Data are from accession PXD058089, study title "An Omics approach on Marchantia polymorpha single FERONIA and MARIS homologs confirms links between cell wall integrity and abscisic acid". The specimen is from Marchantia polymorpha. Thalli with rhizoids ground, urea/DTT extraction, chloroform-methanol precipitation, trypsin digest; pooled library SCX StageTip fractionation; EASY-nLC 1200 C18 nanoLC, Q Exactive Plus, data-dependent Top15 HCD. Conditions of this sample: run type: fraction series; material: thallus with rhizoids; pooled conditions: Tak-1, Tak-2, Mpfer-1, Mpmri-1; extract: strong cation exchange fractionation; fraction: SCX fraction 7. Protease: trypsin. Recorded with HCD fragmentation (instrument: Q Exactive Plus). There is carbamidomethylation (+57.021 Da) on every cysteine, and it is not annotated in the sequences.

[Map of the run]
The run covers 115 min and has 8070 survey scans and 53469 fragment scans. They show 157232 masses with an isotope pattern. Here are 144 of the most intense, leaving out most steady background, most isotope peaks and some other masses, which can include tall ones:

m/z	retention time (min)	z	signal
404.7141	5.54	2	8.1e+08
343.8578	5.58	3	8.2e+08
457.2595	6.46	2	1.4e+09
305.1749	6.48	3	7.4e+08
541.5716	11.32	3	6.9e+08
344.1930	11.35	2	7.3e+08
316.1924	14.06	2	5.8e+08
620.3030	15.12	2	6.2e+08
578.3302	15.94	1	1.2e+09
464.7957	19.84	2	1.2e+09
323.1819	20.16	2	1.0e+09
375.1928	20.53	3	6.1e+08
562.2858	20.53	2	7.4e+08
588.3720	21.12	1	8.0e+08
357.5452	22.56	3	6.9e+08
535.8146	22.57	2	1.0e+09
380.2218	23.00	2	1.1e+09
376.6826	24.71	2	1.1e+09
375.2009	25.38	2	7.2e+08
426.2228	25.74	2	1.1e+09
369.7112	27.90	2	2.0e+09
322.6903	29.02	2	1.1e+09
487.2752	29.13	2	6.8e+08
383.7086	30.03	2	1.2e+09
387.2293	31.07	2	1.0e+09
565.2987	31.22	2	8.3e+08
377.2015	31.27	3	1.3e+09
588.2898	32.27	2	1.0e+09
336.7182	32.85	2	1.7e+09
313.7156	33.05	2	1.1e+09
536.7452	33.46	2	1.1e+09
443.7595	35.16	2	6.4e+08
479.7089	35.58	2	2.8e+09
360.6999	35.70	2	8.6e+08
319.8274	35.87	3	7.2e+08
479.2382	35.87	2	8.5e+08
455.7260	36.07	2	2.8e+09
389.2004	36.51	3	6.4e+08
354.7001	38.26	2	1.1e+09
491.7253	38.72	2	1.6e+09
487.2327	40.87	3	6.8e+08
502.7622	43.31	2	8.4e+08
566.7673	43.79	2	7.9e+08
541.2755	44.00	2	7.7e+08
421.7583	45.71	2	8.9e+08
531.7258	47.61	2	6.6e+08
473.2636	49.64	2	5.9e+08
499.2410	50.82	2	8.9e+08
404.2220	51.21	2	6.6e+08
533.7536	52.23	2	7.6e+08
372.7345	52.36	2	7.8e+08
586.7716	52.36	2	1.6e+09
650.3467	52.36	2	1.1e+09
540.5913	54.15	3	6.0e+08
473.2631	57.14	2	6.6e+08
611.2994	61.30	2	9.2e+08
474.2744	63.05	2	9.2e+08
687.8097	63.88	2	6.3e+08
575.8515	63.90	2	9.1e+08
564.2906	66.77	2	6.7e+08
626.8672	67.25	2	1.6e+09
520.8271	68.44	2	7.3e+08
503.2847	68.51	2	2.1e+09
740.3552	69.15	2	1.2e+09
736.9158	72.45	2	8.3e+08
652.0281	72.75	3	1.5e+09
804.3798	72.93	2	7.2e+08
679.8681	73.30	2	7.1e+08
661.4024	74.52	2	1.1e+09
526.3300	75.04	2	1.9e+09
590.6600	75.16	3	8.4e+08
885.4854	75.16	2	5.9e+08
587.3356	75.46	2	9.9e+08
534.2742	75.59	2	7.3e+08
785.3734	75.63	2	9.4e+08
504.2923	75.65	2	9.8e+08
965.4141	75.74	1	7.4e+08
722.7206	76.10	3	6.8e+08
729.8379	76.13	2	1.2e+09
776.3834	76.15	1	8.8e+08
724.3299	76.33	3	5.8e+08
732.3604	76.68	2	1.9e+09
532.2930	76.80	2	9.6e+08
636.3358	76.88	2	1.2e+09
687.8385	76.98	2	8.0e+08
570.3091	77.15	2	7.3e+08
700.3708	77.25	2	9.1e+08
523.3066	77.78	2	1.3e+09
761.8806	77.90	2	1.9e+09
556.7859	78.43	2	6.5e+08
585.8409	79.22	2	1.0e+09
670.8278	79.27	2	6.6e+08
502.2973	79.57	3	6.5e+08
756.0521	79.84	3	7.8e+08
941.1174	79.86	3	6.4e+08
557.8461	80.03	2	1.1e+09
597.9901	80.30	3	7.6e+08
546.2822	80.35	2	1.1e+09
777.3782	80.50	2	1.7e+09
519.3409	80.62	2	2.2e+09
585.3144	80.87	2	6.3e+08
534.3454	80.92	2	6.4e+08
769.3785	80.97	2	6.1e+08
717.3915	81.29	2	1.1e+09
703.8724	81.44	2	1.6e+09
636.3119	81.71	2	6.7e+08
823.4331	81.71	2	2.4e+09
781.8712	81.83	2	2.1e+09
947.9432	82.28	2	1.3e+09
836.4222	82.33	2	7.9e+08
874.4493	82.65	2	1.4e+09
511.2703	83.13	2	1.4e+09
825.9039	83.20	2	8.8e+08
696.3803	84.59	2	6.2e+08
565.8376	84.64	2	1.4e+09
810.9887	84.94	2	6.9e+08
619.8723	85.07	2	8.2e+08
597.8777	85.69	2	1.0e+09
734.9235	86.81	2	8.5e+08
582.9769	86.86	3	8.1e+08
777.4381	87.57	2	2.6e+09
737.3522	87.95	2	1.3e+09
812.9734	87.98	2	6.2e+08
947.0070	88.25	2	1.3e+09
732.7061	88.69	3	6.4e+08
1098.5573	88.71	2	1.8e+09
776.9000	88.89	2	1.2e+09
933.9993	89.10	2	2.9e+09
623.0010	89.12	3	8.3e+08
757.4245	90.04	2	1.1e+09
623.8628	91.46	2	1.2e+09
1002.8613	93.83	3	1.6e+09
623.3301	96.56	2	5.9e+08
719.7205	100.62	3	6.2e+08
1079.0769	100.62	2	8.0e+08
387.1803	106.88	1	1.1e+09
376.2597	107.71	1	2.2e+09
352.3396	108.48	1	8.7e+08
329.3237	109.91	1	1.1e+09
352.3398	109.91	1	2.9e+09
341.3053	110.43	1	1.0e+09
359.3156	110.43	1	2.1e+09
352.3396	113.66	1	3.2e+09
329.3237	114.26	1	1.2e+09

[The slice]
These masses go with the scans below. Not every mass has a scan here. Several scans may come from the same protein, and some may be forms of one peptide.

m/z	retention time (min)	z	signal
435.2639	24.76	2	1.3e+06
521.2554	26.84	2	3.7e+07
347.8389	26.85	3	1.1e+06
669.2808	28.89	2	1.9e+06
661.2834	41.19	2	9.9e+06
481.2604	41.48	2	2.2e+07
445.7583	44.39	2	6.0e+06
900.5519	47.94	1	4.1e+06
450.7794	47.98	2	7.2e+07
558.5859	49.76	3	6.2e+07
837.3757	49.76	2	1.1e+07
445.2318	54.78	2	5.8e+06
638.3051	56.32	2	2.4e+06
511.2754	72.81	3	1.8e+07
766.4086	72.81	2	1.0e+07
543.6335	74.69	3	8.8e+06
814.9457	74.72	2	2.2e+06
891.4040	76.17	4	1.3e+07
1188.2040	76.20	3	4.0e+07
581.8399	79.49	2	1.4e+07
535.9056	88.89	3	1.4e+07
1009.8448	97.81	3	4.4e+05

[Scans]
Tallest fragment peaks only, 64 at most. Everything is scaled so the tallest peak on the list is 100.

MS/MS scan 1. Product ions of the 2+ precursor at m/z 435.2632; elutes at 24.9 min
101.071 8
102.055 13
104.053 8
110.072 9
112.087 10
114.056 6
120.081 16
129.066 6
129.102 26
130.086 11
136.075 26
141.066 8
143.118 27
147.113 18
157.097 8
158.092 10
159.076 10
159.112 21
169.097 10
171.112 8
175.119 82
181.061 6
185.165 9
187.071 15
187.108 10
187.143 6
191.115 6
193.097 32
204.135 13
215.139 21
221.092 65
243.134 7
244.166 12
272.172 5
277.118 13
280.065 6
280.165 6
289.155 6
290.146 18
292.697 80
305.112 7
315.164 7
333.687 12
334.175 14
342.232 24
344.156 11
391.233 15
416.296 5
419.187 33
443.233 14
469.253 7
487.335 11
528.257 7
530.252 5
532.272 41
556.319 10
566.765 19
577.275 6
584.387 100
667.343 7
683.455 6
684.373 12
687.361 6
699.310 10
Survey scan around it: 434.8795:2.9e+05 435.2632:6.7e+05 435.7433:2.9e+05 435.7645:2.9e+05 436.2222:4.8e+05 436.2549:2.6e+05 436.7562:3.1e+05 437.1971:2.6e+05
Suggested sequence: ADVPAIKR
Chance of being right: 80%
Source protein: N-acetyltransferase domain-containing protein (AXG93_2079s1170, A0A176VS21), if the peptide is right
Ions assigned:
101.071 8 none
102.055 13 none
104.053 8 none
110.072 9 none
112.087 10 immonium R-NH3
114.056 6 none
120.081 16 none
129.066 6 none
129.102 26 none
130.086 11 none
136.075 26 none
141.066 8 none
143.118 27 none
147.113 18 none
157.097 8 none
158.092 10 y1-NH3
159.076 10 a2
159.112 21 none
169.097 10 none
171.112 8 none
175.119 82 y1
181.061 6 none
185.165 9 none
187.071 15 b2
187.108 10 none
187.143 6 none
191.115 6 none
193.097 32 none
204.135 13 none
215.139 21 none
221.092 65 none
243.134 7 none
244.166 12 none
272.172 5 none
277.118 13 none
280.065 6 none
280.165 6 none
289.155 6 none
290.146 18 none
292.697 80 y5^2
305.112 7 none
315.164 7 none
333.687 12 none
334.175 14 none
342.232 24 y6^2
344.156 11 none
391.233 15 y7-NH3^2
416.296 5 y3
419.187 33 none
443.233 14 none
469.253 7 none
487.335 11 y4
528.257 7 none
530.252 5 none
532.272 41 none
556.319 10 none
566.765 19 none
577.275 6 none
584.387 100 y5
667.343 7 none
683.455 6 y6
684.373 12 none
687.361 6 none
699.310 10 none
Probable second peptide in the scan: SVQIGNPR (2+, m/z 435.74): b2 = 187.11 | y2 = 272.17 | b3 = 315.16 | y4 = 443.23 | y5 = 556.32 | y6 = 684.37

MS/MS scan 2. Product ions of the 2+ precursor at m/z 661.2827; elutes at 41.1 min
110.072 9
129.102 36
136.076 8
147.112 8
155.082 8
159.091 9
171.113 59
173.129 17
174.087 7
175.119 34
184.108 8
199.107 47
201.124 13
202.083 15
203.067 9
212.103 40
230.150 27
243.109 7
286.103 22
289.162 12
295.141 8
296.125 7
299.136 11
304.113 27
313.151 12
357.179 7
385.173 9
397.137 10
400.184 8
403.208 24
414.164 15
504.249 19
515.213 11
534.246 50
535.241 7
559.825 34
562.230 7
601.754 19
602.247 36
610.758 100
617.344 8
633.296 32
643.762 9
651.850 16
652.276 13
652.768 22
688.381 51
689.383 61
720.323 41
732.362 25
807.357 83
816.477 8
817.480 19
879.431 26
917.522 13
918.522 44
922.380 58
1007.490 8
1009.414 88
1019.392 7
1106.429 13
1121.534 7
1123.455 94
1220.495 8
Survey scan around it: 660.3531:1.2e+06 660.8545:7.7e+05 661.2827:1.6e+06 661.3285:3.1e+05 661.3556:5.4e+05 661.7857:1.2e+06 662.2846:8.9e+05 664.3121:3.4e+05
Suggested sequence: TPNSDSWMNNR
Chance of being right: 99%
Source protein: N-acetyltransferase domain-containing protein (AXG93_2079s1170, A0A176VS21)
Ions assigned:
110.072 9 none
129.102 36 none
136.076 8 none
147.112 8 none
155.082 8 none
159.091 9 immonium W
171.113 59 a2
173.129 17 none
174.087 7 internal NS-CO
175.119 34 y1
184.108 8 internal PN-CO
199.107 47 b2
201.124 13 none
202.083 15 internal NS
203.067 9 none
212.103 40 internal PN
230.150 27 none
243.109 7 none
286.103 22 none
289.162 12 y2
295.141 8 b3-H2O
296.125 7 b3-NH3
299.136 11 internal PNS
304.113 27 none
313.151 12 b3
357.179 7 none
385.173 9 none
397.137 10 none
400.184 8 b4
403.208 24 y3
414.164 15 internal PNSD
504.249 19 none
515.213 11 b5
534.246 50 y4
535.241 7 none
559.825 34 none
562.230 7 y9^2
601.754 19 y10-H2O^2
602.247 36 b6
610.758 100 y10^2
617.344 8 none
633.296 32 none
643.762 9 none
651.850 16 none
652.276 13 parent-H2O^2
652.768 22 parent-NH3^2
688.381 51 none
689.383 61 none
720.323 41 y5
732.362 25 none
807.357 83 y6
816.477 8 none
817.480 19 none
879.431 26 none
917.522 13 none
918.522 44 none
922.380 58 y7
1007.490 8 none
1009.414 88 y8
1019.392 7 none
1106.429 13 y9-NH3
1121.534 7 none
1123.455 94 y9
1220.495 8 y10
Probable second peptide in the scan: SDTVTKPTALMR (2+, m/z 660.35): b2 = 203.07 | b3 = 304.11 | y6 = 688.38 | y7 = 816.48 | y8 = 917.52

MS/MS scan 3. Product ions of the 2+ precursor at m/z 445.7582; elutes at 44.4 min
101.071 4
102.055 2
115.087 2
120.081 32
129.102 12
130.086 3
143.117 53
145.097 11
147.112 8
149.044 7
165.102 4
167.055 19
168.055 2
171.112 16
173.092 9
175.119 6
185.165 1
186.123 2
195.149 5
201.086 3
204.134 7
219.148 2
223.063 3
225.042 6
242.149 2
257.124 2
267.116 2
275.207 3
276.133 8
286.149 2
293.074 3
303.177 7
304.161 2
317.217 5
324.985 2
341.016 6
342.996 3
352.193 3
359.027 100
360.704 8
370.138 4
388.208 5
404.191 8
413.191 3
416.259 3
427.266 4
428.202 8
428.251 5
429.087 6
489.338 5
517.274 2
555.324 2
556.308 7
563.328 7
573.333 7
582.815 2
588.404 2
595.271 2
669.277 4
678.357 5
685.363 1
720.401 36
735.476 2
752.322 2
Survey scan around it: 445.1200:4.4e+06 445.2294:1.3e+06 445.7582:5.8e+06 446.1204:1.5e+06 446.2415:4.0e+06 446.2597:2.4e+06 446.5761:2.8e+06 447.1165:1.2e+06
Suggested sequence: AVFQQLGK
Chance of being right: 99%
Source protein: Peptidase A1 domain-containing protein (AXG93_2018s1550, A0A176WCP1)
Ions assigned:
101.071 4 immonium Q
102.055 2 none
115.087 2 none
120.081 32 immonium F
129.102 12 y1-H2O
130.086 3 y1-NH3
143.117 53 a2
145.097 11 none
147.112 8 y1
149.044 7 none
165.102 4 none
167.055 19 none
168.055 2 none
171.112 16 b2
173.092 9 none
175.119 6 none
185.165 1 none
186.123 2 y2-H2O
195.149 5 none
201.086 3 none
204.134 7 y2
219.148 2 none
223.063 3 none
225.042 6 none
242.149 2 none
257.124 2 none
267.116 2 none
275.207 3 none
276.133 8 none
286.149 2 none
293.074 3 none
303.177 7 none
304.161 2 none
317.217 5 y3
324.985 2 none
341.016 6 none
342.996 3 none
352.193 3 y6-NH3^2
359.027 100 none
360.704 8 y6^2
370.138 4 none
388.208 5 none
404.191 8 internal FQQ
413.191 3 none
416.259 3 none
427.266 4 y4-H2O
428.202 8 none
428.251 5 y4-NH3
429.087 6 none
489.338 5 none
517.274 2 internal FQQL
555.324 2 none
556.308 7 y5-NH3
563.328 7 none
573.333 7 y5
582.815 2 none
588.404 2 none
595.271 2 none
669.277 4 none
678.357 5 none
685.363 1 none
720.401 36 y6
735.476 2 none
752.322 2 none

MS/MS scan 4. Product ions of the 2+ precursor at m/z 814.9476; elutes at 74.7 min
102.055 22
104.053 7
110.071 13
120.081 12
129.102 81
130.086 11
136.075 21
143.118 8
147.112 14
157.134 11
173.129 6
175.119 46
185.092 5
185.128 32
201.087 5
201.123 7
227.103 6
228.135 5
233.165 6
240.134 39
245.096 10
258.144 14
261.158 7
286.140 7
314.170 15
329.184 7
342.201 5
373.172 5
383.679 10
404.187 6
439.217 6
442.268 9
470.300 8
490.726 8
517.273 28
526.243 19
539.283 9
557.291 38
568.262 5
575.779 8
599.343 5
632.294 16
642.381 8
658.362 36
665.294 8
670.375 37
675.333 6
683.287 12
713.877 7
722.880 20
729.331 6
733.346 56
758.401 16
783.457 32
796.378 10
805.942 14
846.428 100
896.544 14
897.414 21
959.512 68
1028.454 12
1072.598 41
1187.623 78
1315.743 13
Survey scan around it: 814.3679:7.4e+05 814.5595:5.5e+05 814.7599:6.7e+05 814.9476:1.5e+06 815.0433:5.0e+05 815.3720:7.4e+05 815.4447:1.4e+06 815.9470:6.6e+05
Suggested sequence: LAEKDLIITDLNDR
Chance of being right: 99%
Source protein: N-acetyltransferase domain-containing protein (AXG93_2079s1170, A0A176VS21)
Ions assigned:
102.055 22 immonium E
104.053 7 none
110.071 13 none
120.081 12 none
129.102 81 none
130.086 11 none
136.075 21 none
143.118 8 none
147.112 14 none
157.134 11 a2
173.129 6 none
175.119 46 y1
185.092 5 none
185.128 32 b2
201.087 5 internal AE
201.123 7 none
227.103 6 none
228.135 5 internal LN
233.165 6 none
240.134 39 internal EK-H2O
245.096 10 none
258.144 14 internal EK
261.158 7 none
286.140 7 none
314.170 15 b3
329.184 7 none
342.201 5 internal DLI
373.172 5 internal EKD
383.679 10 none
404.187 6 y3
439.217 6 none
442.268 9 b4
470.300 8 internal KDLI
490.726 8 none
517.273 28 y4
526.243 19 none
539.283 9 b5-H2O
557.291 38 b5
568.262 5 none
575.779 8 none
599.343 5 none
632.294 16 y5
642.381 8 a6
658.362 36 y11^2
665.294 8 none
670.375 37 b6
675.333 6 none
683.287 12 none
713.877 7 y12-H2O^2
722.880 20 y12^2
729.331 6 none
733.346 56 y6
758.401 16 y13^2
783.457 32 b7
796.378 10 none
805.942 14 parent-H2O^2
846.428 100 y7
896.544 14 b8
897.414 21 none
959.512 68 y8
1028.454 12 none
1072.598 41 y9
1187.623 78 y10
1315.743 13 none

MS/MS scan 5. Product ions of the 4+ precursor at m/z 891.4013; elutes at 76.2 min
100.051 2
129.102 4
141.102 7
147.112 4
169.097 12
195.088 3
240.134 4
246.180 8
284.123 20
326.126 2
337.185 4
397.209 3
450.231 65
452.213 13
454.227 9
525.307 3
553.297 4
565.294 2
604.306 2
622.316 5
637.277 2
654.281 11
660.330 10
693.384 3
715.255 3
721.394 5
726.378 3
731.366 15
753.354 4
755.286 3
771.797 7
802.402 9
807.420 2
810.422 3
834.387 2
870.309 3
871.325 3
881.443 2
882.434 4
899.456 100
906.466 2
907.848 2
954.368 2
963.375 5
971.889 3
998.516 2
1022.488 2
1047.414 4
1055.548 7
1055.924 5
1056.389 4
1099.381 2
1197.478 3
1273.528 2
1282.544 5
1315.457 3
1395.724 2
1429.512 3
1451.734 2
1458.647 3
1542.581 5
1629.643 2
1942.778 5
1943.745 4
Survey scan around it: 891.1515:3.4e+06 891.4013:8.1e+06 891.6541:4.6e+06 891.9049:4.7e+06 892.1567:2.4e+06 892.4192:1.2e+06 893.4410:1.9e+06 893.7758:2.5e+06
Suggested sequence: GHMWNEDNDSENLSQGGAPAPADLGVPAAGNQDVK isolated at M+1
Chance of being right: 99%
Source protein: N-acetyltransferase domain-containing protein (AXG93_2079s1170, A0A176VS21)
Ions assigned:
100.051 2 none
129.102 4 y1-H2O
141.102 7 internal AP-CO
147.112 4 y1
169.097 12 internal AP
195.088 3 b2
240.134 4 internal APA
246.180 8 y2
284.123 20 internal PAD
326.126 2 b3
337.185 4 internal APAP
397.209 3 internal PADL
450.231 65 y9^2
452.213 13 internal PAPAD
454.227 9 internal PADLG
525.307 3 none
553.297 4 internal PADLGV
565.294 2 internal PAPADL
604.306 2 none
622.316 5 none
637.277 2 none
654.281 11 none
660.330 10 y6
693.384 3 none
715.255 3 b12^2
721.394 5 none
726.378 3 y15^2
731.366 15 y7
753.354 4 none
755.286 3 b6
771.797 7 b13^2
802.402 9 y8
807.420 2 none
810.422 3 y17^2
834.387 2 none
870.309 3 b7
871.325 3 none
881.443 2 y9-H2O
882.434 4 y9-NH3
899.456 100 y9
906.466 2 none
907.848 2 b16^2
954.368 2 none
963.375 5 b18-NH3^2
971.889 3 b18^2
998.516 2 y10
1022.488 2 none
1047.414 4 b20-NH3^2
1055.548 7 y11
1055.924 5 b20^2
1056.389 4 none
1099.381 2 b9
1197.478 3 b23^2
1273.528 2 b25-H2O^2
1282.544 5 b25^2
1315.457 3 b11
1395.724 2 none
1429.512 3 b12
1451.734 2 y15
1458.647 3 none
1542.581 5 b13
1629.643 2 b14
1942.778 5 b18
1943.745 4 none

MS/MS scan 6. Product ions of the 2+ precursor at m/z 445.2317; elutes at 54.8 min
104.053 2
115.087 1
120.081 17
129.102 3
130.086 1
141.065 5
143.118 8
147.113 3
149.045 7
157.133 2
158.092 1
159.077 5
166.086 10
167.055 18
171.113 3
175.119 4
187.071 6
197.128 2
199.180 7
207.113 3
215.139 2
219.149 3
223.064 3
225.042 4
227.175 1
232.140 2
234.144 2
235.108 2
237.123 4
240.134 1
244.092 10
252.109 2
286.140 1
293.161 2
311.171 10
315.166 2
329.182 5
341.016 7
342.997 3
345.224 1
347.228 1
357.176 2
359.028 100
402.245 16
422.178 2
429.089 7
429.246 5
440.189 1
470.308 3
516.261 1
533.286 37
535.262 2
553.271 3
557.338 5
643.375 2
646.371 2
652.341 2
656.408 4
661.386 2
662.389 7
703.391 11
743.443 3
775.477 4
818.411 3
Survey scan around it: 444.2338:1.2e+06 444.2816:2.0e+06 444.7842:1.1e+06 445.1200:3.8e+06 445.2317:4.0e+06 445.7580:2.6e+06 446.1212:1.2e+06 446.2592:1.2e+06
Suggested sequence: ADGIMGLGR
Chance of being right: 99%
Source protein: Peptidase A1 domain-containing protein (AXG93_2018s1550, A0A176WCP1)
Ions assigned:
104.053 2 immonium M
115.087 1 none
120.081 17 none
129.102 3 none
130.086 1 none
141.065 5 none
143.118 8 none
147.113 3 none
149.045 7 none
157.133 2 none
158.092 1 y1-NH3
159.077 5 a2
166.086 10 none
167.055 18 none
171.113 3 none
175.119 4 y1
187.071 6 b2
197.128 2 none
199.180 7 none
207.113 3 none
215.139 2 none
219.149 3 none
223.064 3 none
225.042 4 none
227.175 1 none
232.140 2 y2
234.144 2 none
235.108 2 none
237.123 4 none
240.134 1 none
244.092 10 b3
252.109 2 none
286.140 1 internal DGI
293.161 2 none
311.171 10 none
315.166 2 none
329.182 5 a4
341.016 7 none
342.997 3 none
345.224 1 y3
347.228 1 none
357.176 2 b4
359.028 100 none
402.245 16 y4
422.178 2 none
429.089 7 none
429.246 5 none
440.189 1 none
470.308 3 none
516.261 1 y5-NH3
533.286 37 y5
535.262 2 none
553.271 3 none
557.338 5 none
643.375 2 none
646.371 2 y6
652.341 2 none
656.408 4 none
661.386 2 none
662.389 7 none
703.391 11 y7
743.443 3 none
775.477 4 none
818.411 3 y8
Probable second peptide in the scan: FSVSPVVR (2+, m/z 445.76): b2 = 235.11 | y4 = 470.31 | y5 = 557.34 | y6 = 656.41 | y7 = 743.44

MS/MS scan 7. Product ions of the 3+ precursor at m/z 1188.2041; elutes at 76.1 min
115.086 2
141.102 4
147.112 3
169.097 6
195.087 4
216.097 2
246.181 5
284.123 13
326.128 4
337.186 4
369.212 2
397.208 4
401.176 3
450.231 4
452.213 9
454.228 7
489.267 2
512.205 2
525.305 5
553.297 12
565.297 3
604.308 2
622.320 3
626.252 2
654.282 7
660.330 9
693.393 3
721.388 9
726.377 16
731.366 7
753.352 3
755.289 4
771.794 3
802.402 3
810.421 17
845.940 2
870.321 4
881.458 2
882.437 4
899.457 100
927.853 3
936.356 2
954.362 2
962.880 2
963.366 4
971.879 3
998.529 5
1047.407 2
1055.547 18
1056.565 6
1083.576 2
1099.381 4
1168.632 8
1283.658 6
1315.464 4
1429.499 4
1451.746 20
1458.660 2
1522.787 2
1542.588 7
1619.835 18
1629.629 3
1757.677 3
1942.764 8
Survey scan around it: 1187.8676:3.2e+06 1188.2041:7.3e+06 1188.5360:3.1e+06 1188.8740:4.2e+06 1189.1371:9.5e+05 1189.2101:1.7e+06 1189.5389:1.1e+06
Suggested sequence: GHMWNEDNDSENLSQGGAPAPADLGVPAAGNQDVK isolated at M+1
Chance of being right: 99%
Source protein: N-acetyltransferase domain-containing protein (AXG93_2079s1170, A0A176VS21)
Ions assigned:
115.086 2 none
141.102 4 internal AP-CO
147.112 3 y1
169.097 6 internal AP
195.087 4 b2
216.097 2 internal SQ
246.181 5 y2
284.123 13 internal PAD
326.128 4 b3
337.186 4 internal APAP
369.212 2 none
397.208 4 internal PADL
401.176 3 none
450.231 4 y9^2
452.213 9 internal PAPAD
454.228 7 internal PADLG
489.267 2 y4
512.205 2 b4
525.305 5 none
553.297 12 internal PADLGV
565.297 3 internal PAPADL
604.308 2 none
622.320 3 none
626.252 2 b5
654.282 7 none
660.330 9 y6
693.393 3 none
721.388 9 none
726.377 16 y15^2
731.366 7 y7
753.352 3 none
755.289 4 b6
771.794 3 b13^2
802.402 3 y8
810.421 17 y17^2
845.940 2 y18^2
870.321 4 b7
881.458 2 none
882.437 4 y9-NH3
899.457 100 y9
927.853 3 b17-NH3^2
936.356 2 b17^2
954.362 2 none
962.880 2 b18-H2O^2
963.366 4 b18-NH3^2
971.879 3 b18^2
998.529 5 y10
1047.407 2 b20-NH3^2
1055.547 18 y11
1056.565 6 none
1083.576 2 none
1099.381 4 b9
1168.632 8 y12
1283.658 6 y13
1315.464 4 b11
1429.499 4 b12
1451.746 20 y15
1458.660 2 none
1522.787 2 y16
1542.588 7 b13
1619.835 18 y17
1629.629 3 b14
1757.677 3 b15
1942.764 8 b18

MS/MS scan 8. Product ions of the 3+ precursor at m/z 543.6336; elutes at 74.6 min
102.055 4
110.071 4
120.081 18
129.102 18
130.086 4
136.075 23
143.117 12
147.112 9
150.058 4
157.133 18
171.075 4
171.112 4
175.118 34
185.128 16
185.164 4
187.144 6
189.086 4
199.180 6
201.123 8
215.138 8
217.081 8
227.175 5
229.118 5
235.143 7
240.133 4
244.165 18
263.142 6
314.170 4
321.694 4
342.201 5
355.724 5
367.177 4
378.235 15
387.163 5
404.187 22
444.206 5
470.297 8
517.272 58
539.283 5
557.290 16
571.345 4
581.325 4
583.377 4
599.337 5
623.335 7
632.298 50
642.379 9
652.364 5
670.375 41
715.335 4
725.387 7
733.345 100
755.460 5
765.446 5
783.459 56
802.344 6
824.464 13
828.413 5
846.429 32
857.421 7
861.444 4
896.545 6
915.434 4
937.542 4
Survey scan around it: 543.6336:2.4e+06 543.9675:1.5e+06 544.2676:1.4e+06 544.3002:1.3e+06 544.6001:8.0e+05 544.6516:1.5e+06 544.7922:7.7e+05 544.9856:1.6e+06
Same neutral mass as scan 4, at another charge and at about the same time. Shared peaks include scan 4's b7, b8, y1, y3, y4, y5, y6 and y7.
Suggested sequence: LAEKDLIITDLNDR
Chance of being right: 99%
Source protein: N-acetyltransferase domain-containing protein (AXG93_2079s1170, A0A176VS21)
Ions assigned:
102.055 4 immonium E
110.071 4 none
120.081 18 none
129.102 18 none
130.086 4 none
136.075 23 none
143.117 12 none
147.112 9 none
150.058 4 none
157.133 18 a2
171.075 4 none
171.112 4 none
175.118 34 y1
185.128 16 b2
185.164 4 none
187.144 6 internal IT-CO
189.086 4 internal TD-CO
199.180 6 internal LI-CO
201.123 8 internal DL-CO
215.138 8 internal IT
217.081 8 internal TD
227.175 5 internal LI
229.118 5 internal DL
235.143 7 none
240.133 4 none
244.165 18 none
263.142 6 none
314.170 4 b3
321.694 4 none
342.201 5 internal DLI
355.724 5 none
367.177 4 y6^2
378.235 15 none
387.163 5 y3-NH3
404.187 22 y3
444.206 5 internal AEKD
470.297 8 internal KDLI
517.272 58 y4
539.283 5 b5-H2O
557.290 16 b5
571.345 4 none
581.325 4 none
583.377 4 none
599.337 5 none
623.335 7 none
632.298 50 y5
642.379 9 a6
652.364 5 b6-H2O
670.375 41 b6
715.335 4 y6-H2O
725.387 7 none
733.345 100 y6
755.460 5 a7
765.446 5 b7-H2O
783.459 56 b7
802.344 6 none
824.464 13 none
828.413 5 y7-H2O
846.429 32 y7
857.421 7 none
861.444 4 none
896.545 6 b8
915.434 4 none
937.542 4 none

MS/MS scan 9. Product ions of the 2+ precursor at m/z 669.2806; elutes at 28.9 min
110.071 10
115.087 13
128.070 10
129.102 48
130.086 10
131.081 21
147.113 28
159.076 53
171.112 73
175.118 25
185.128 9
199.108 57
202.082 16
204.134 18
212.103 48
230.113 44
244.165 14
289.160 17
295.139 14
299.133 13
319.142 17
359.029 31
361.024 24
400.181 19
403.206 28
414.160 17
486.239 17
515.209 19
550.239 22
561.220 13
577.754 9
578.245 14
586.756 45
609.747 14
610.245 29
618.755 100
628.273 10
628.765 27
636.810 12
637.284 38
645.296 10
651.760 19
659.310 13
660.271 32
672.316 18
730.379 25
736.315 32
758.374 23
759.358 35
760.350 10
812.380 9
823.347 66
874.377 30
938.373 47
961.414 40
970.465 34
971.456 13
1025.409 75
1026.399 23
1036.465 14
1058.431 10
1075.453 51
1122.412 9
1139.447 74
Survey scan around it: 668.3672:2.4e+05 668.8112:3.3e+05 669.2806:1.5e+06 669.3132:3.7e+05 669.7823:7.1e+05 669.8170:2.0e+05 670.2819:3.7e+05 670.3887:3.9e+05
Relative to scan 2, the neutral mass is about 16.00 Da heavier. Recurring here: scan 2's b2, b4, b5, y1, y2 and y3. Shifted by that mass: scan 2's y4 to 550.24, y5 to 736.32, y6 to 823.35, y7 to 938.37, y8 to 1025.41.
Suggested sequence: TPNSDSWM[+15.9949]NNR
Chance of being right: 99%
Source protein: N-acetyltransferase domain-containing protein (AXG93_2079s1170, A0A176VS21)
Ions assigned:
110.071 10 none
115.087 13 none
128.070 10 none
129.102 48 none
130.086 10 none
131.081 21 none
147.113 28 none
159.076 53 none
171.112 73 a2
175.118 25 y1
185.128 9 none
199.108 57 b2
202.082 16 internal NS
204.134 18 none
212.103 48 internal PN
230.113 44 none
244.165 14 none
289.160 17 y2
295.139 14 b3-H2O
299.133 13 internal PNS
319.142 17 none
359.029 31 none
361.024 24 none
400.181 19 b4
403.206 28 y3
414.160 17 internal PNSD
486.239 17 y4-CH4SO
515.209 19 b5
550.239 22 y4
561.220 13 y9-H2O^2
577.754 9 none
578.245 14 none
586.756 45 y10-CH4SO^2
609.747 14 y10-H2O^2
610.245 29 y10-NH3^2
618.755 100 y10^2
628.273 10 none
628.765 27 none
636.810 12 none
637.284 38 parent-CH4SO^2
645.296 10 none
651.760 19 none
659.310 13 none
660.271 32 parent-H2O^2
672.316 18 y5-CH4SO
730.379 25 none
736.315 32 y5
758.374 23 none
759.358 35 none
760.350 10 none
812.380 9 none
823.347 66 y6
874.377 30 y7-CH4SO
938.373 47 y7
961.414 40 y8-CH4SO
970.465 34 none
971.456 13 none
1025.409 75 y8
1026.399 23 none
1036.465 14 none
1058.431 10 none
1075.453 51 y9-CH4SO
1122.412 9 y9-NH3
1139.447 74 y9

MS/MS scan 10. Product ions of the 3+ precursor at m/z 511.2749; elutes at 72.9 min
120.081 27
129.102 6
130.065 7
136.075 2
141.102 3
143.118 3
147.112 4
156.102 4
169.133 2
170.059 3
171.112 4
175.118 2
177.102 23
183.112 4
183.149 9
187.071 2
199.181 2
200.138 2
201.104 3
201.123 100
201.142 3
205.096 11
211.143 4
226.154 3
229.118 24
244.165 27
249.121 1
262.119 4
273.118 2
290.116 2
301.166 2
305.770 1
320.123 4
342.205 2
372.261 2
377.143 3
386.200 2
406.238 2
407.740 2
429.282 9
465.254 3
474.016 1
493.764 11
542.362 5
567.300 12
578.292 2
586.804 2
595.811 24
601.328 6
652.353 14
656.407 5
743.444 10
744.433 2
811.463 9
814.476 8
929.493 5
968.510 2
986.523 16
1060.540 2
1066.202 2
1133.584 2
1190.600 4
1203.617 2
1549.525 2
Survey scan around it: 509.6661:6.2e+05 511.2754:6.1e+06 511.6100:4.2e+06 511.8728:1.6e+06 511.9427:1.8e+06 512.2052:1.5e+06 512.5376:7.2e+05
Suggested sequence: DIIGFGDASNLGKPK
Chance of being right: 99%
Source protein: Peptidase A1 domain-containing protein (AXG93_2018s1550, A0A176WCP1)
Ions assigned:
120.081 27 immonium F
129.102 6 y1-H2O
130.065 7 none
136.075 2 none
141.102 3 none
143.118 3 internal IG-CO
147.112 4 y1
156.102 4 none
169.133 2 none
170.059 3 none
171.112 4 internal IG
175.118 2 none
177.102 23 internal GF-CO
183.112 4 none
183.149 9 none
187.071 2 internal DA
199.181 2 none
200.138 2 none
201.104 3 none
201.123 100 a2
201.142 3 none
205.096 11 internal GF
211.143 4 none
226.154 3 y2-H2O
229.118 24 b2
244.165 27 y2
249.121 1 none
262.119 4 internal GFG
273.118 2 internal ASN
290.116 2 none
301.166 2 none
305.770 1 none
320.123 4 internal FGD
342.205 2 b3
372.261 2 y3
377.143 3 internal GFGD
386.200 2 internal ASNL
406.238 2 none
407.740 2 y8^2
429.282 9 y4
465.254 3 y9^2
474.016 1 none
493.764 11 y10^2
542.362 5 y5
567.300 12 y11^2
578.292 2 none
586.804 2 y12-H2O^2
595.811 24 y12^2
601.328 6 none
652.353 14 y13^2
656.407 5 y6
743.444 10 y7
744.433 2 none
811.463 9 none
814.476 8 y8
929.493 5 y9
968.510 2 y10-H2O
986.523 16 y10
1060.540 2 none
1066.202 2 none
1133.584 2 y11
1190.600 4 y12
1203.617 2 none
1549.525 2 none

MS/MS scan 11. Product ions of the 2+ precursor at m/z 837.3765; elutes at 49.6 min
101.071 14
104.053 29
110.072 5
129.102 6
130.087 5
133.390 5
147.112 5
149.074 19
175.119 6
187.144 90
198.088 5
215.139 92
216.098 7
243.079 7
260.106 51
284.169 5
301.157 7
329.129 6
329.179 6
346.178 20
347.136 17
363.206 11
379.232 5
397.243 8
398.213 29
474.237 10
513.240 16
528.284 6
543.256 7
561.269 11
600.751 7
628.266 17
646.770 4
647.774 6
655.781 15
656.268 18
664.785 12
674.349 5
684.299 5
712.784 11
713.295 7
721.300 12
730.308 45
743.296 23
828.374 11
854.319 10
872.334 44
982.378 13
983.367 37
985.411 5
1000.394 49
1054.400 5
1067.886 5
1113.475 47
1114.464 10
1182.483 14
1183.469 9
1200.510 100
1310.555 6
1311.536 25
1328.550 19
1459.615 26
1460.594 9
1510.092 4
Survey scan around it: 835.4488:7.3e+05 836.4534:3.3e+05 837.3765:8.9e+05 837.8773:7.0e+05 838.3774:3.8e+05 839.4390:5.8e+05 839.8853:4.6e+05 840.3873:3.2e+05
Suggested sequence: TLMQSLQEDDDGGHK
Chance of being right: 99%
Source protein: N-acetyltransferase domain-containing protein (AXG93_2079s1170, A0A176VS21)
Ions assigned:
101.071 14 immonium Q
104.053 29 immonium M
110.072 5 immonium H
129.102 6 y1-H2O
130.087 5 y1-NH3
133.390 5 none
147.112 5 y1
149.074 19 none
175.119 6 none
187.144 90 a2
198.088 5 internal QS-H2O
215.139 92 b2
216.098 7 internal QS
243.079 7 none
260.106 51 internal MQ
284.169 5 y2
301.157 7 none
329.129 6 internal MQS-H2O
329.179 6 internal QSL
346.178 20 b3
347.136 17 internal MQS
363.206 11 none
379.232 5 none
397.243 8 none
398.213 29 y4
474.237 10 b4
513.240 16 y5
528.284 6 none
543.256 7 b5-H2O
561.269 11 b5
600.751 7 y11^2
628.266 17 y6
646.770 4 none
647.774 6 none
655.781 15 y12-H2O^2
656.268 18 y12-NH3^2
664.785 12 y12^2
674.349 5 b6
684.299 5 none
712.784 11 none
713.295 7 none
721.300 12 y13-H2O^2
730.308 45 y13^2
743.296 23 y7
828.374 11 parent-H2O^2
854.319 10 y8-H2O
872.334 44 y8
982.378 13 y9-H2O
983.367 37 y9-NH3
985.411 5 none
1000.394 49 y9
1054.400 5 none
1067.886 5 none
1113.475 47 y10
1114.464 10 none
1182.483 14 none
1183.469 9 y11-NH3
1200.510 100 y11
1310.555 6 y12-H2O
1311.536 25 y12-NH3
1328.550 19 none
1459.615 26 y13
1460.594 9 none
1510.092 4 none

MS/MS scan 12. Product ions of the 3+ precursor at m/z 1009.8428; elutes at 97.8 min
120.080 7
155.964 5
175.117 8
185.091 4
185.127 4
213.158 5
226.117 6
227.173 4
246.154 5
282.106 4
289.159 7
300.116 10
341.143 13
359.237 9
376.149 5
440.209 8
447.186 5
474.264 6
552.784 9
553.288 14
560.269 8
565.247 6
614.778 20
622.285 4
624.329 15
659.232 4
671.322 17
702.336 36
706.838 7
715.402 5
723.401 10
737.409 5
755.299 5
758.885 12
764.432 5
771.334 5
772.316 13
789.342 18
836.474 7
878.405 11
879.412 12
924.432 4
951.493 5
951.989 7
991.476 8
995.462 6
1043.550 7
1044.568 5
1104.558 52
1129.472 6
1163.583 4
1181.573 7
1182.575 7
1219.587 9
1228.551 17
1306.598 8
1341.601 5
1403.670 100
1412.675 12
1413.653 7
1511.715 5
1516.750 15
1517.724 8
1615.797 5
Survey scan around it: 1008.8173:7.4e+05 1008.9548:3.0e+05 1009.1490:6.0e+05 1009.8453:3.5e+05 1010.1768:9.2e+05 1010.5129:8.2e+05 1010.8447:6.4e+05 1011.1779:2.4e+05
Suggested sequence: GNGGNFEIPQDVLAVLPSDPYEQLDLAR
Chance of being right: 90%
Source protein: N-acetyltransferase domain-containing protein (AXG93_2079s1170, A0A176VS21)
Ions assigned:
120.080 7 immonium F
155.964 5 none
175.117 8 y1
185.091 4 internal PS
185.127 4 internal LA
213.158 5 internal VL
226.117 6 internal PQ
227.173 4 none
246.154 5 y2
282.106 4 internal PSD-H2O
289.159 7 none
300.116 10 internal PSD
341.143 13 internal PQD
359.237 9 y3
376.149 5 internal DPY
440.209 8 internal PQDV
447.186 5 none
474.264 6 y4
552.784 9 y9^2
553.288 14 none
560.269 8 none
565.247 6 none
614.778 20 none
622.285 4 none
624.329 15 internal PQDVLA
659.232 4 b7-NH3
671.322 17 none
702.336 36 y12^2
706.838 7 none
715.402 5 y6
723.401 10 none
737.409 5 none
755.299 5 none
758.885 12 y13^2
764.432 5 none
771.334 5 b8-H2O
772.316 13 b8-NH3
789.342 18 b8
836.474 7 none
878.405 11 none
879.412 12 none
924.432 4 none
951.493 5 none
951.989 7 none
991.476 8 none
995.462 6 none
1043.550 7 none
1044.568 5 none
1104.558 52 y9
1129.472 6 b11
1163.583 4 none
1181.573 7 none
1182.575 7 none
1219.587 9 y10
1228.551 17 b12
1306.598 8 y11
1341.601 5 none
1403.670 100 y12
1412.675 12 b14
1413.653 7 none
1511.715 5 b15
1516.750 15 y13
1517.724 8 none
1615.797 5 y14

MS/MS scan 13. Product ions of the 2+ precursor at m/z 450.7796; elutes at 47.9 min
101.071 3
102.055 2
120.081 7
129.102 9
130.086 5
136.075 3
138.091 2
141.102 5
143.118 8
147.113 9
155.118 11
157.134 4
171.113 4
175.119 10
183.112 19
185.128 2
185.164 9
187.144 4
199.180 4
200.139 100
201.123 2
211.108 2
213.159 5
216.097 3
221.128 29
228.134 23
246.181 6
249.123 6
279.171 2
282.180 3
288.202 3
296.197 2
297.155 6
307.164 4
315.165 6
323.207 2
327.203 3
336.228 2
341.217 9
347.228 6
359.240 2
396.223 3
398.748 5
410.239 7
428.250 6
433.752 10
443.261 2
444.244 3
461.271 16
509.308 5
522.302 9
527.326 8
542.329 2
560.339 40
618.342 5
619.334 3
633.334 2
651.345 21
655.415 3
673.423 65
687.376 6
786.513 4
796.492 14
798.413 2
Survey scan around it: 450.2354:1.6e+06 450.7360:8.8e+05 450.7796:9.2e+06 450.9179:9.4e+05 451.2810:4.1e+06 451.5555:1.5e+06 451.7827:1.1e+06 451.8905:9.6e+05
Suggested sequence: NLLVNTVK
Chance of being right: 99%
Source protein: N-acetyltransferase domain-containing protein (AXG93_2079s1170, A0A176VS21)
Ions assigned:
101.071 3 none
102.055 2 none
120.081 7 none
129.102 9 y1-H2O
130.086 5 y1-NH3
136.075 3 none
138.091 2 none
141.102 5 none
143.118 8 none
147.113 9 y1
155.118 11 none
157.134 4 none
171.113 4 none
175.119 10 none
183.112 19 internal TV-H2O
185.128 2 none
185.164 9 internal LV-CO
187.144 4 none
199.180 4 none
200.139 100 a2
201.123 2 internal TV
211.108 2 b2-NH3
213.159 5 internal LV
216.097 3 internal NT
221.128 29 none
228.134 23 b2
246.181 6 y2
249.123 6 none
279.171 2 none
282.180 3 none
288.202 3 none
296.197 2 none
297.155 6 internal VNT-H2O
307.164 4 none
315.165 6 internal VNT
323.207 2 b3-H2O
327.203 3 internal LVN
336.228 2 none
341.217 9 b3
347.228 6 y3
359.240 2 none
396.223 3 none
398.748 5 none
410.239 7 none
428.250 6 internal LVNT
433.752 10 none
443.261 2 y4-H2O
444.244 3 y4-NH3
461.271 16 y4
509.308 5 none
522.302 9 none
527.326 8 none
542.329 2 y5-H2O
560.339 40 y5
618.342 5 none
619.334 3 none
633.334 2 none
651.345 21 none
655.415 3 y6-H2O
673.423 65 y6
687.376 6 none
786.513 4 y7
796.492 14 none
798.413 2 none

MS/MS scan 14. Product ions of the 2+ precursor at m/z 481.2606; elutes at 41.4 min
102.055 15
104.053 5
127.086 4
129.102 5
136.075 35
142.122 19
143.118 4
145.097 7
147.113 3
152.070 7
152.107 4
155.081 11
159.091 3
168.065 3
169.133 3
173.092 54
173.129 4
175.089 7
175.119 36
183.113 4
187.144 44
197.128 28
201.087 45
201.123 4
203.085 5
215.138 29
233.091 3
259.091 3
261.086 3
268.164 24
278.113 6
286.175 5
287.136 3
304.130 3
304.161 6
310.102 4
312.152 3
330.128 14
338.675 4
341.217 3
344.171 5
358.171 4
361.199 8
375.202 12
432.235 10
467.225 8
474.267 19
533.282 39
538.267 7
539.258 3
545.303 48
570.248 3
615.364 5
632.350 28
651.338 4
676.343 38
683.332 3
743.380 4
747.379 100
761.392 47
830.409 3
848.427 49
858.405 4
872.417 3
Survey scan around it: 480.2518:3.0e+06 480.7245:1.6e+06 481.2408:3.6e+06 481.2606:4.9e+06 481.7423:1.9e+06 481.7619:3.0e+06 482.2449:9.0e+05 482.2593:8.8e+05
Suggested sequence: ITAMAVAER
Chance of being right: 99%
Source protein: N-acetyltransferase domain-containing protein (AXG93_2079s1170, A0A176VS21)
Ions assigned:
102.055 15 immonium E
104.053 5 immonium M
127.086 4 none
129.102 5 none
136.075 35 none
142.122 19 none
143.118 4 none
145.097 7 internal TA-CO
147.113 3 none
152.070 7 none
152.107 4 none
155.081 11 internal TA-H2O
159.091 3 none
168.065 3 none
169.133 3 none
173.092 54 internal TA
173.129 4 none
175.089 7 internal AM-CO
175.119 36 y1
183.113 4 none
187.144 44 a2
197.128 28 b2-H2O
201.087 45 internal AE
201.123 4 none
203.085 5 internal AM
215.138 29 b2
233.091 3 none
259.091 3 none
261.086 3 none
268.164 24 b3-H2O
278.113 6 none
286.175 5 b3
287.136 3 y2-NH3
304.130 3 internal TAM
304.161 6 y2
310.102 4 none
312.152 3 none
330.128 14 none
338.675 4 y6^2
341.217 3 none
344.171 5 none
358.171 4 y3-NH3
361.199 8 none
375.202 12 none
432.235 10 none
467.225 8 none
474.267 19 y4
533.282 39 none
538.267 7 none
539.258 3 none
545.303 48 y5
570.248 3 none
615.364 5 none
632.350 28 none
651.338 4 none
676.343 38 y6
683.332 3 none
743.380 4 none
747.379 100 y7
761.392 47 none
830.409 3 y8-H2O
848.427 49 y8
858.405 4 none
872.417 3 none

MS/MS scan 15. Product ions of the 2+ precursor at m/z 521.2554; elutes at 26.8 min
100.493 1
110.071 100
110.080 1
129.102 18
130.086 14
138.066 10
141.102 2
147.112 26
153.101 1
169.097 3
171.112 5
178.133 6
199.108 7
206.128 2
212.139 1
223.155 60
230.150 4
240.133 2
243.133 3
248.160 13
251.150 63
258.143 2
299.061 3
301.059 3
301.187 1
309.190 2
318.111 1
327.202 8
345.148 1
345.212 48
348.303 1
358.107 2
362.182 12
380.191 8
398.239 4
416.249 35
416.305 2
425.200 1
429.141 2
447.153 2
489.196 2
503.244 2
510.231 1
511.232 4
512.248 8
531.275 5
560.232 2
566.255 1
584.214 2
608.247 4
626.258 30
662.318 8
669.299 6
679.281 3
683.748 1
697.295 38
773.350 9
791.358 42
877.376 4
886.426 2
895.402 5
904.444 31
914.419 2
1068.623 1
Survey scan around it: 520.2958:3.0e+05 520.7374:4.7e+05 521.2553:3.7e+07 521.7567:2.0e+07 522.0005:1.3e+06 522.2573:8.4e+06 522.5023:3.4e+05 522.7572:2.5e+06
Suggested sequence: HLEMDAPTK
Chance of being right: 99%
Source protein: N-acetyltransferase domain-containing protein (AXG93_2079s1170, A0A176VS21)
Ions assigned:
100.493 1 none
110.071 100 immonium H
110.080 1 none
129.102 18 y1-H2O
130.086 14 y1-NH3
138.066 10 none
141.102 2 internal AP-CO
147.112 26 y1
153.101 1 none
169.097 3 internal AP
171.112 5 internal PT-CO
178.133 6 none
199.108 7 internal PT
206.128 2 none
212.139 1 none
223.155 60 a2
230.150 4 y2-H2O
240.133 2 none
243.133 3 internal LE
248.160 13 y2
251.150 63 b2
258.143 2 none
299.061 3 none
301.059 3 none
301.187 1 none
309.190 2 none
318.111 1 internal MDA
327.202 8 y3-H2O
345.148 1 none
345.212 48 y3
348.303 1 none
358.107 2 none
362.182 12 b3-H2O
380.191 8 b3
398.239 4 y4-H2O
416.249 35 y4
416.305 2 none
425.200 1 none
429.141 2 none
447.153 2 internal EMDA
489.196 2 none
503.244 2 none
510.231 1 none
511.232 4 b4
512.248 8 parent-H2O^2
531.275 5 y5
560.232 2 none
566.255 1 none
584.214 2 none
608.247 4 b5-H2O
626.258 30 b5
662.318 8 y6
669.299 6 a6
679.281 3 b6-H2O
683.748 1 none
697.295 38 b6
773.350 9 y7-H2O
791.358 42 y7
877.376 4 none
886.426 2 y8-H2O
895.402 5 b8
904.444 31 y8
914.419 2 none
1068.623 1 none

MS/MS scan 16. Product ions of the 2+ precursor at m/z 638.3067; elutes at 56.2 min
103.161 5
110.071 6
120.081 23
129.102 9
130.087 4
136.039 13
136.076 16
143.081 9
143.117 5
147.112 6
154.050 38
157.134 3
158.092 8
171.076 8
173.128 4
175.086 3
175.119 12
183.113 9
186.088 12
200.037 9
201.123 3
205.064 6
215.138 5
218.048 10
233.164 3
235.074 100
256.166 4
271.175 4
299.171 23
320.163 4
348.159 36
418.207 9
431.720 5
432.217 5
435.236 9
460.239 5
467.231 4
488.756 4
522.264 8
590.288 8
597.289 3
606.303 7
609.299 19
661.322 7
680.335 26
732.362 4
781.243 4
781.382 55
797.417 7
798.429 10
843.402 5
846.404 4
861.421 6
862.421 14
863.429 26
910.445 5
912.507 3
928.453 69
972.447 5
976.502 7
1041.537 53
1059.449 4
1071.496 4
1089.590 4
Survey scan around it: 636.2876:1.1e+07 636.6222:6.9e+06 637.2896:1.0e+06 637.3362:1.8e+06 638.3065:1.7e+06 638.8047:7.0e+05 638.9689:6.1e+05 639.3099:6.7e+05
Suggested sequence: SM[+15.9949]IFTASSPYR
Chance of being right: 99%
Source protein: Peptidase A1 domain-containing protein (AXG93_2018s1550, A0A176WCP1)
Ions assigned:
103.161 5 none
110.071 6 none
120.081 23 immonium F
129.102 9 none
130.087 4 none
136.039 13 none
136.076 16 immonium Y
143.081 9 none
143.117 5 none
147.112 6 none
154.050 38 none
157.134 3 none
158.092 8 y1-NH3
171.076 8 b2-CH4SO
173.128 4 none
175.086 3 none
175.119 12 y1
183.113 9 none
186.088 12 none
200.037 9 none
201.123 3 none
205.064 6 none
215.138 5 none
218.048 10 none
233.164 3 none
235.074 100 b2
256.166 4 none
271.175 4 none
299.171 23 none
320.163 4 a3
348.159 36 b3
418.207 9 y3-NH3
431.720 5 none
432.217 5 none
435.236 9 y3
460.239 5 none
467.231 4 none
488.756 4 none
522.264 8 y4
590.288 8 none
597.289 3 none
606.303 7 parent-CH4SO^2
609.299 19 y5
661.322 7 none
680.335 26 y6
732.362 4 none
781.243 4 none
781.382 55 y7
797.417 7 none
798.429 10 none
843.402 5 none
846.404 4 none
861.421 6 none
862.421 14 none
863.429 26 none
910.445 5 y8-H2O
912.507 3 none
928.453 69 y8
972.447 5 none
976.502 7 none
1041.537 53 y9
1059.449 4 none
1071.496 4 none
1089.590 4 none

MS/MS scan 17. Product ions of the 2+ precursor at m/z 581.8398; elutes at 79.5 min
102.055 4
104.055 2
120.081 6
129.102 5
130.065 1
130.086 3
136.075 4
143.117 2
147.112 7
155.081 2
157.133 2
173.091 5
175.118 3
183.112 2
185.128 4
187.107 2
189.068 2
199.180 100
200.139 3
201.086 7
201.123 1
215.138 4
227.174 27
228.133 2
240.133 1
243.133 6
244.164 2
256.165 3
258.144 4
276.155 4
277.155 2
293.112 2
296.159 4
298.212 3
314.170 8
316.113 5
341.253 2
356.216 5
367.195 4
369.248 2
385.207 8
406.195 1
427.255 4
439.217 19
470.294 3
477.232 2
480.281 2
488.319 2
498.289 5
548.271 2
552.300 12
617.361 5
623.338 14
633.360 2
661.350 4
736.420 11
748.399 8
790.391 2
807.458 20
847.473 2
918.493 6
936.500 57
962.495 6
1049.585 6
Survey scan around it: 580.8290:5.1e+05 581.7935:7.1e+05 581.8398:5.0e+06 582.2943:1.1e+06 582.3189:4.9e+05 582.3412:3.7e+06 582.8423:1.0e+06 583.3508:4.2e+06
Suggested sequence: LIEALALYEK
Chance of being right: 99%
Source protein: N-acetyltransferase domain-containing protein (AXG93_2079s1170, A0A176VS21)
Ions assigned:
102.055 4 immonium E
104.055 2 none
120.081 6 none
129.102 5 y1-H2O
130.065 1 none
130.086 3 y1-NH3
136.075 4 immonium Y
143.117 2 none
147.112 7 y1
155.081 2 none
157.133 2 internal AL-CO
173.091 5 internal EA-CO
175.118 3 none
183.112 2 none
185.128 4 internal AL
187.107 2 none
189.068 2 none
199.180 100 a2
200.139 3 none
201.086 7 internal EA
201.123 1 none
215.138 4 internal IE-CO
227.174 27 b2
228.133 2 none
240.133 1 none
243.133 6 internal IE
244.164 2 none
256.165 3 internal ALA
258.144 4 y2-H2O
276.155 4 y2
277.155 2 internal LY
293.112 2 internal YE
296.159 4 internal IEA-H2O
298.212 3 internal LAL
314.170 8 internal IEA
316.113 5 none
341.253 2 none
356.216 5 b3
367.195 4 none
369.248 2 internal ALAL
385.207 8 internal EALA
406.195 1 internal LYE
427.255 4 b4
439.217 19 y3
470.294 3 none
477.232 2 internal ALYE
480.281 2 none
488.319 2 none
498.289 5 none
548.271 2 none
552.300 12 y4
617.361 5 none
623.338 14 y5
633.360 2 none
661.350 4 none
736.420 11 y6
748.399 8 none
790.391 2 none
807.458 20 y7
847.473 2 none
918.493 6 y8-H2O
936.500 57 y8
962.495 6 none
1049.585 6 y9

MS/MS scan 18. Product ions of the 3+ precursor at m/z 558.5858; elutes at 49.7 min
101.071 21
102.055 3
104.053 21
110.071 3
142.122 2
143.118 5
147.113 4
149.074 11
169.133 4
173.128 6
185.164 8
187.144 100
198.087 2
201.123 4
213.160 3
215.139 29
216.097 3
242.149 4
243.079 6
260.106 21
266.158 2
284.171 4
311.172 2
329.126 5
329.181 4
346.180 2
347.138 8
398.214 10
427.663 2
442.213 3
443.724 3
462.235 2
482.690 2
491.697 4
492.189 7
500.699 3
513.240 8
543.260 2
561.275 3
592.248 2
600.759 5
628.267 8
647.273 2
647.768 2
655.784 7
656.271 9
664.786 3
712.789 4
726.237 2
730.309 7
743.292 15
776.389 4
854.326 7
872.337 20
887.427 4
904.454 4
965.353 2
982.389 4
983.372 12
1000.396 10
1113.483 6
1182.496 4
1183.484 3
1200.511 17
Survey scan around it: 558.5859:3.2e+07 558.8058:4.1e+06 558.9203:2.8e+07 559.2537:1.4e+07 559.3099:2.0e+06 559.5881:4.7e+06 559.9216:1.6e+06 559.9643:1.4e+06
The same neutral mass as scan 11, in a different charge state and at about the same time. Shared peaks include that scan's y7, y8, y9, y10, y11, y11^2, y12^2 and y13^2.
Suggested sequence: TLMQSLQEDDDGGHK
Chance of being right: 99%
Source protein: N-acetyltransferase domain-containing protein (AXG93_2079s1170, A0A176VS21)
Ions assigned:
101.071 21 immonium Q
102.055 3 immonium E
104.053 21 immonium M
110.071 3 immonium H
142.122 2 none
143.118 5 none
147.113 4 y1
149.074 11 none
169.133 4 none
173.128 6 internal SL-CO
185.164 8 none
187.144 100 a2
198.087 2 internal QS-H2O
201.123 4 internal SL
213.160 3 none
215.139 29 b2
216.097 3 internal QS
242.149 4 internal LQ
243.079 6 none
260.106 21 internal MQ
266.158 2 y2-H2O
284.171 4 y2
311.172 2 internal QSL-H2O
329.126 5 internal MQS-H2O
329.181 4 internal QSL
346.180 2 b3
347.138 8 internal MQS
398.214 10 y4
427.663 2 y8-H2O^2
442.213 3 none
443.724 3 none
462.235 2 none
482.690 2 none
491.697 4 y9-H2O^2
492.189 7 y9-NH3^2
500.699 3 y9^2
513.240 8 y5
543.260 2 b5-H2O
561.275 3 b5
592.248 2 y11-NH3^2
600.759 5 y11^2
628.267 8 y6
647.273 2 none
647.768 2 none
655.784 7 y12-H2O^2
656.271 9 y12-NH3^2
664.786 3 y12^2
712.789 4 none
726.237 2 none
730.309 7 y13^2
743.292 15 y7
776.389 4 none
854.326 7 y8-H2O
872.337 20 y8
887.427 4 none
904.454 4 none
965.353 2 none
982.389 4 y9-H2O
983.372 12 y9-NH3
1000.396 10 y9
1113.483 6 y10
1182.496 4 y11-H2O
1183.484 3 y11-NH3
1200.511 17 y11

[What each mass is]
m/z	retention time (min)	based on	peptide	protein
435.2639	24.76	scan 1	ADVPAIKR (uncertain)	N-acetyltransferase domain-containing protein (A0A176VS21), if the peptide is right
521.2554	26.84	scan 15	HLEMDAPTK	N-acetyltransferase domain-containing protein (A0A176VS21)
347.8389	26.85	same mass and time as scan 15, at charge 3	HLEMDAPTK	N-acetyltransferase domain-containing protein (A0A176VS21)
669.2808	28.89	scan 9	TPNSDSWM[+15.9949]NNR	N-acetyltransferase domain-containing protein (A0A176VS21)
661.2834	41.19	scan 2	TPNSDSWMNNR	N-acetyltransferase domain-containing protein (A0A176VS21)
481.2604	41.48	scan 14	ITAMAVAER	N-acetyltransferase domain-containing protein (A0A176VS21)
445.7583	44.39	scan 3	AVFQQLGK	Peptidase A1 domain-containing protein (A0A176WCP1)
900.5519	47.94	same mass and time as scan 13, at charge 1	NLLVNTVK	N-acetyltransferase domain-containing protein (A0A176VS21)
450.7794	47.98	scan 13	NLLVNTVK	N-acetyltransferase domain-containing protein (A0A176VS21)
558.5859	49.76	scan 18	TLMQSLQEDDDGGHK	N-acetyltransferase domain-containing protein (A0A176VS21)
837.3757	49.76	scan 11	TLMQSLQEDDDGGHK	N-acetyltransferase domain-containing protein (A0A176VS21)
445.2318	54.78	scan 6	ADGIMGLGR	Peptidase A1 domain-containing protein (A0A176WCP1)
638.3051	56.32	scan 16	SM[+15.9949]IFTASSPYR	Peptidase A1 domain-containing protein (A0A176WCP1)
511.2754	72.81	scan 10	DIIGFGDASNLGKPK	Peptidase A1 domain-containing protein (A0A176WCP1)
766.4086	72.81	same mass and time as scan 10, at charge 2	DIIGFGDASNLGKPK	Peptidase A1 domain-containing protein (A0A176WCP1)
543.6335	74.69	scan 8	LAEKDLIITDLNDR	N-acetyltransferase domain-containing protein (A0A176VS21)
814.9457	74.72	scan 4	LAEKDLIITDLNDR	N-acetyltransferase domain-containing protein (A0A176VS21)
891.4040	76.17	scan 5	GHMWNEDNDSENLSQGGAPAPADLGVPAAGNQDVK isolated at M+1	N-acetyltransferase domain-containing protein (A0A176VS21)
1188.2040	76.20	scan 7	GHMWNEDNDSENLSQGGAPAPADLGVPAAGNQDVK isolated at M+1	N-acetyltransferase domain-containing protein (A0A176VS21)
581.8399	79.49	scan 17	LIEALALYEK	N-acetyltransferase domain-containing protein (A0A176VS21)
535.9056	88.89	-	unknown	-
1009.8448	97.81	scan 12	GNGGNFEIPQDVLAVLPSDPYEQLDLAR	N-acetyltransferase domain-containing protein (A0A176VS21)

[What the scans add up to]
- Scans 2, 4, 5, 7, 8, 9, 11, 12, 13, 14, 15, 17 and 18: 9 peptides of N-acetyltransferase domain-containing protein (AXG93_2079s1170, A0A176VS21). These scans cover residues 2-29, 31-39, 54-67, 97-104, 119-133, 154-208 and 524-533 of its 709 residues. Scan 1 may belong here too.
- Scans 3, 6, 10 and 16: 4 peptides of Peptidase A1 domain-containing protein (AXG93_2018s1550, A0A176WCP1). These scans cover residues 271-285, 303-311, 354-364 and 417-424 of its 751 residues.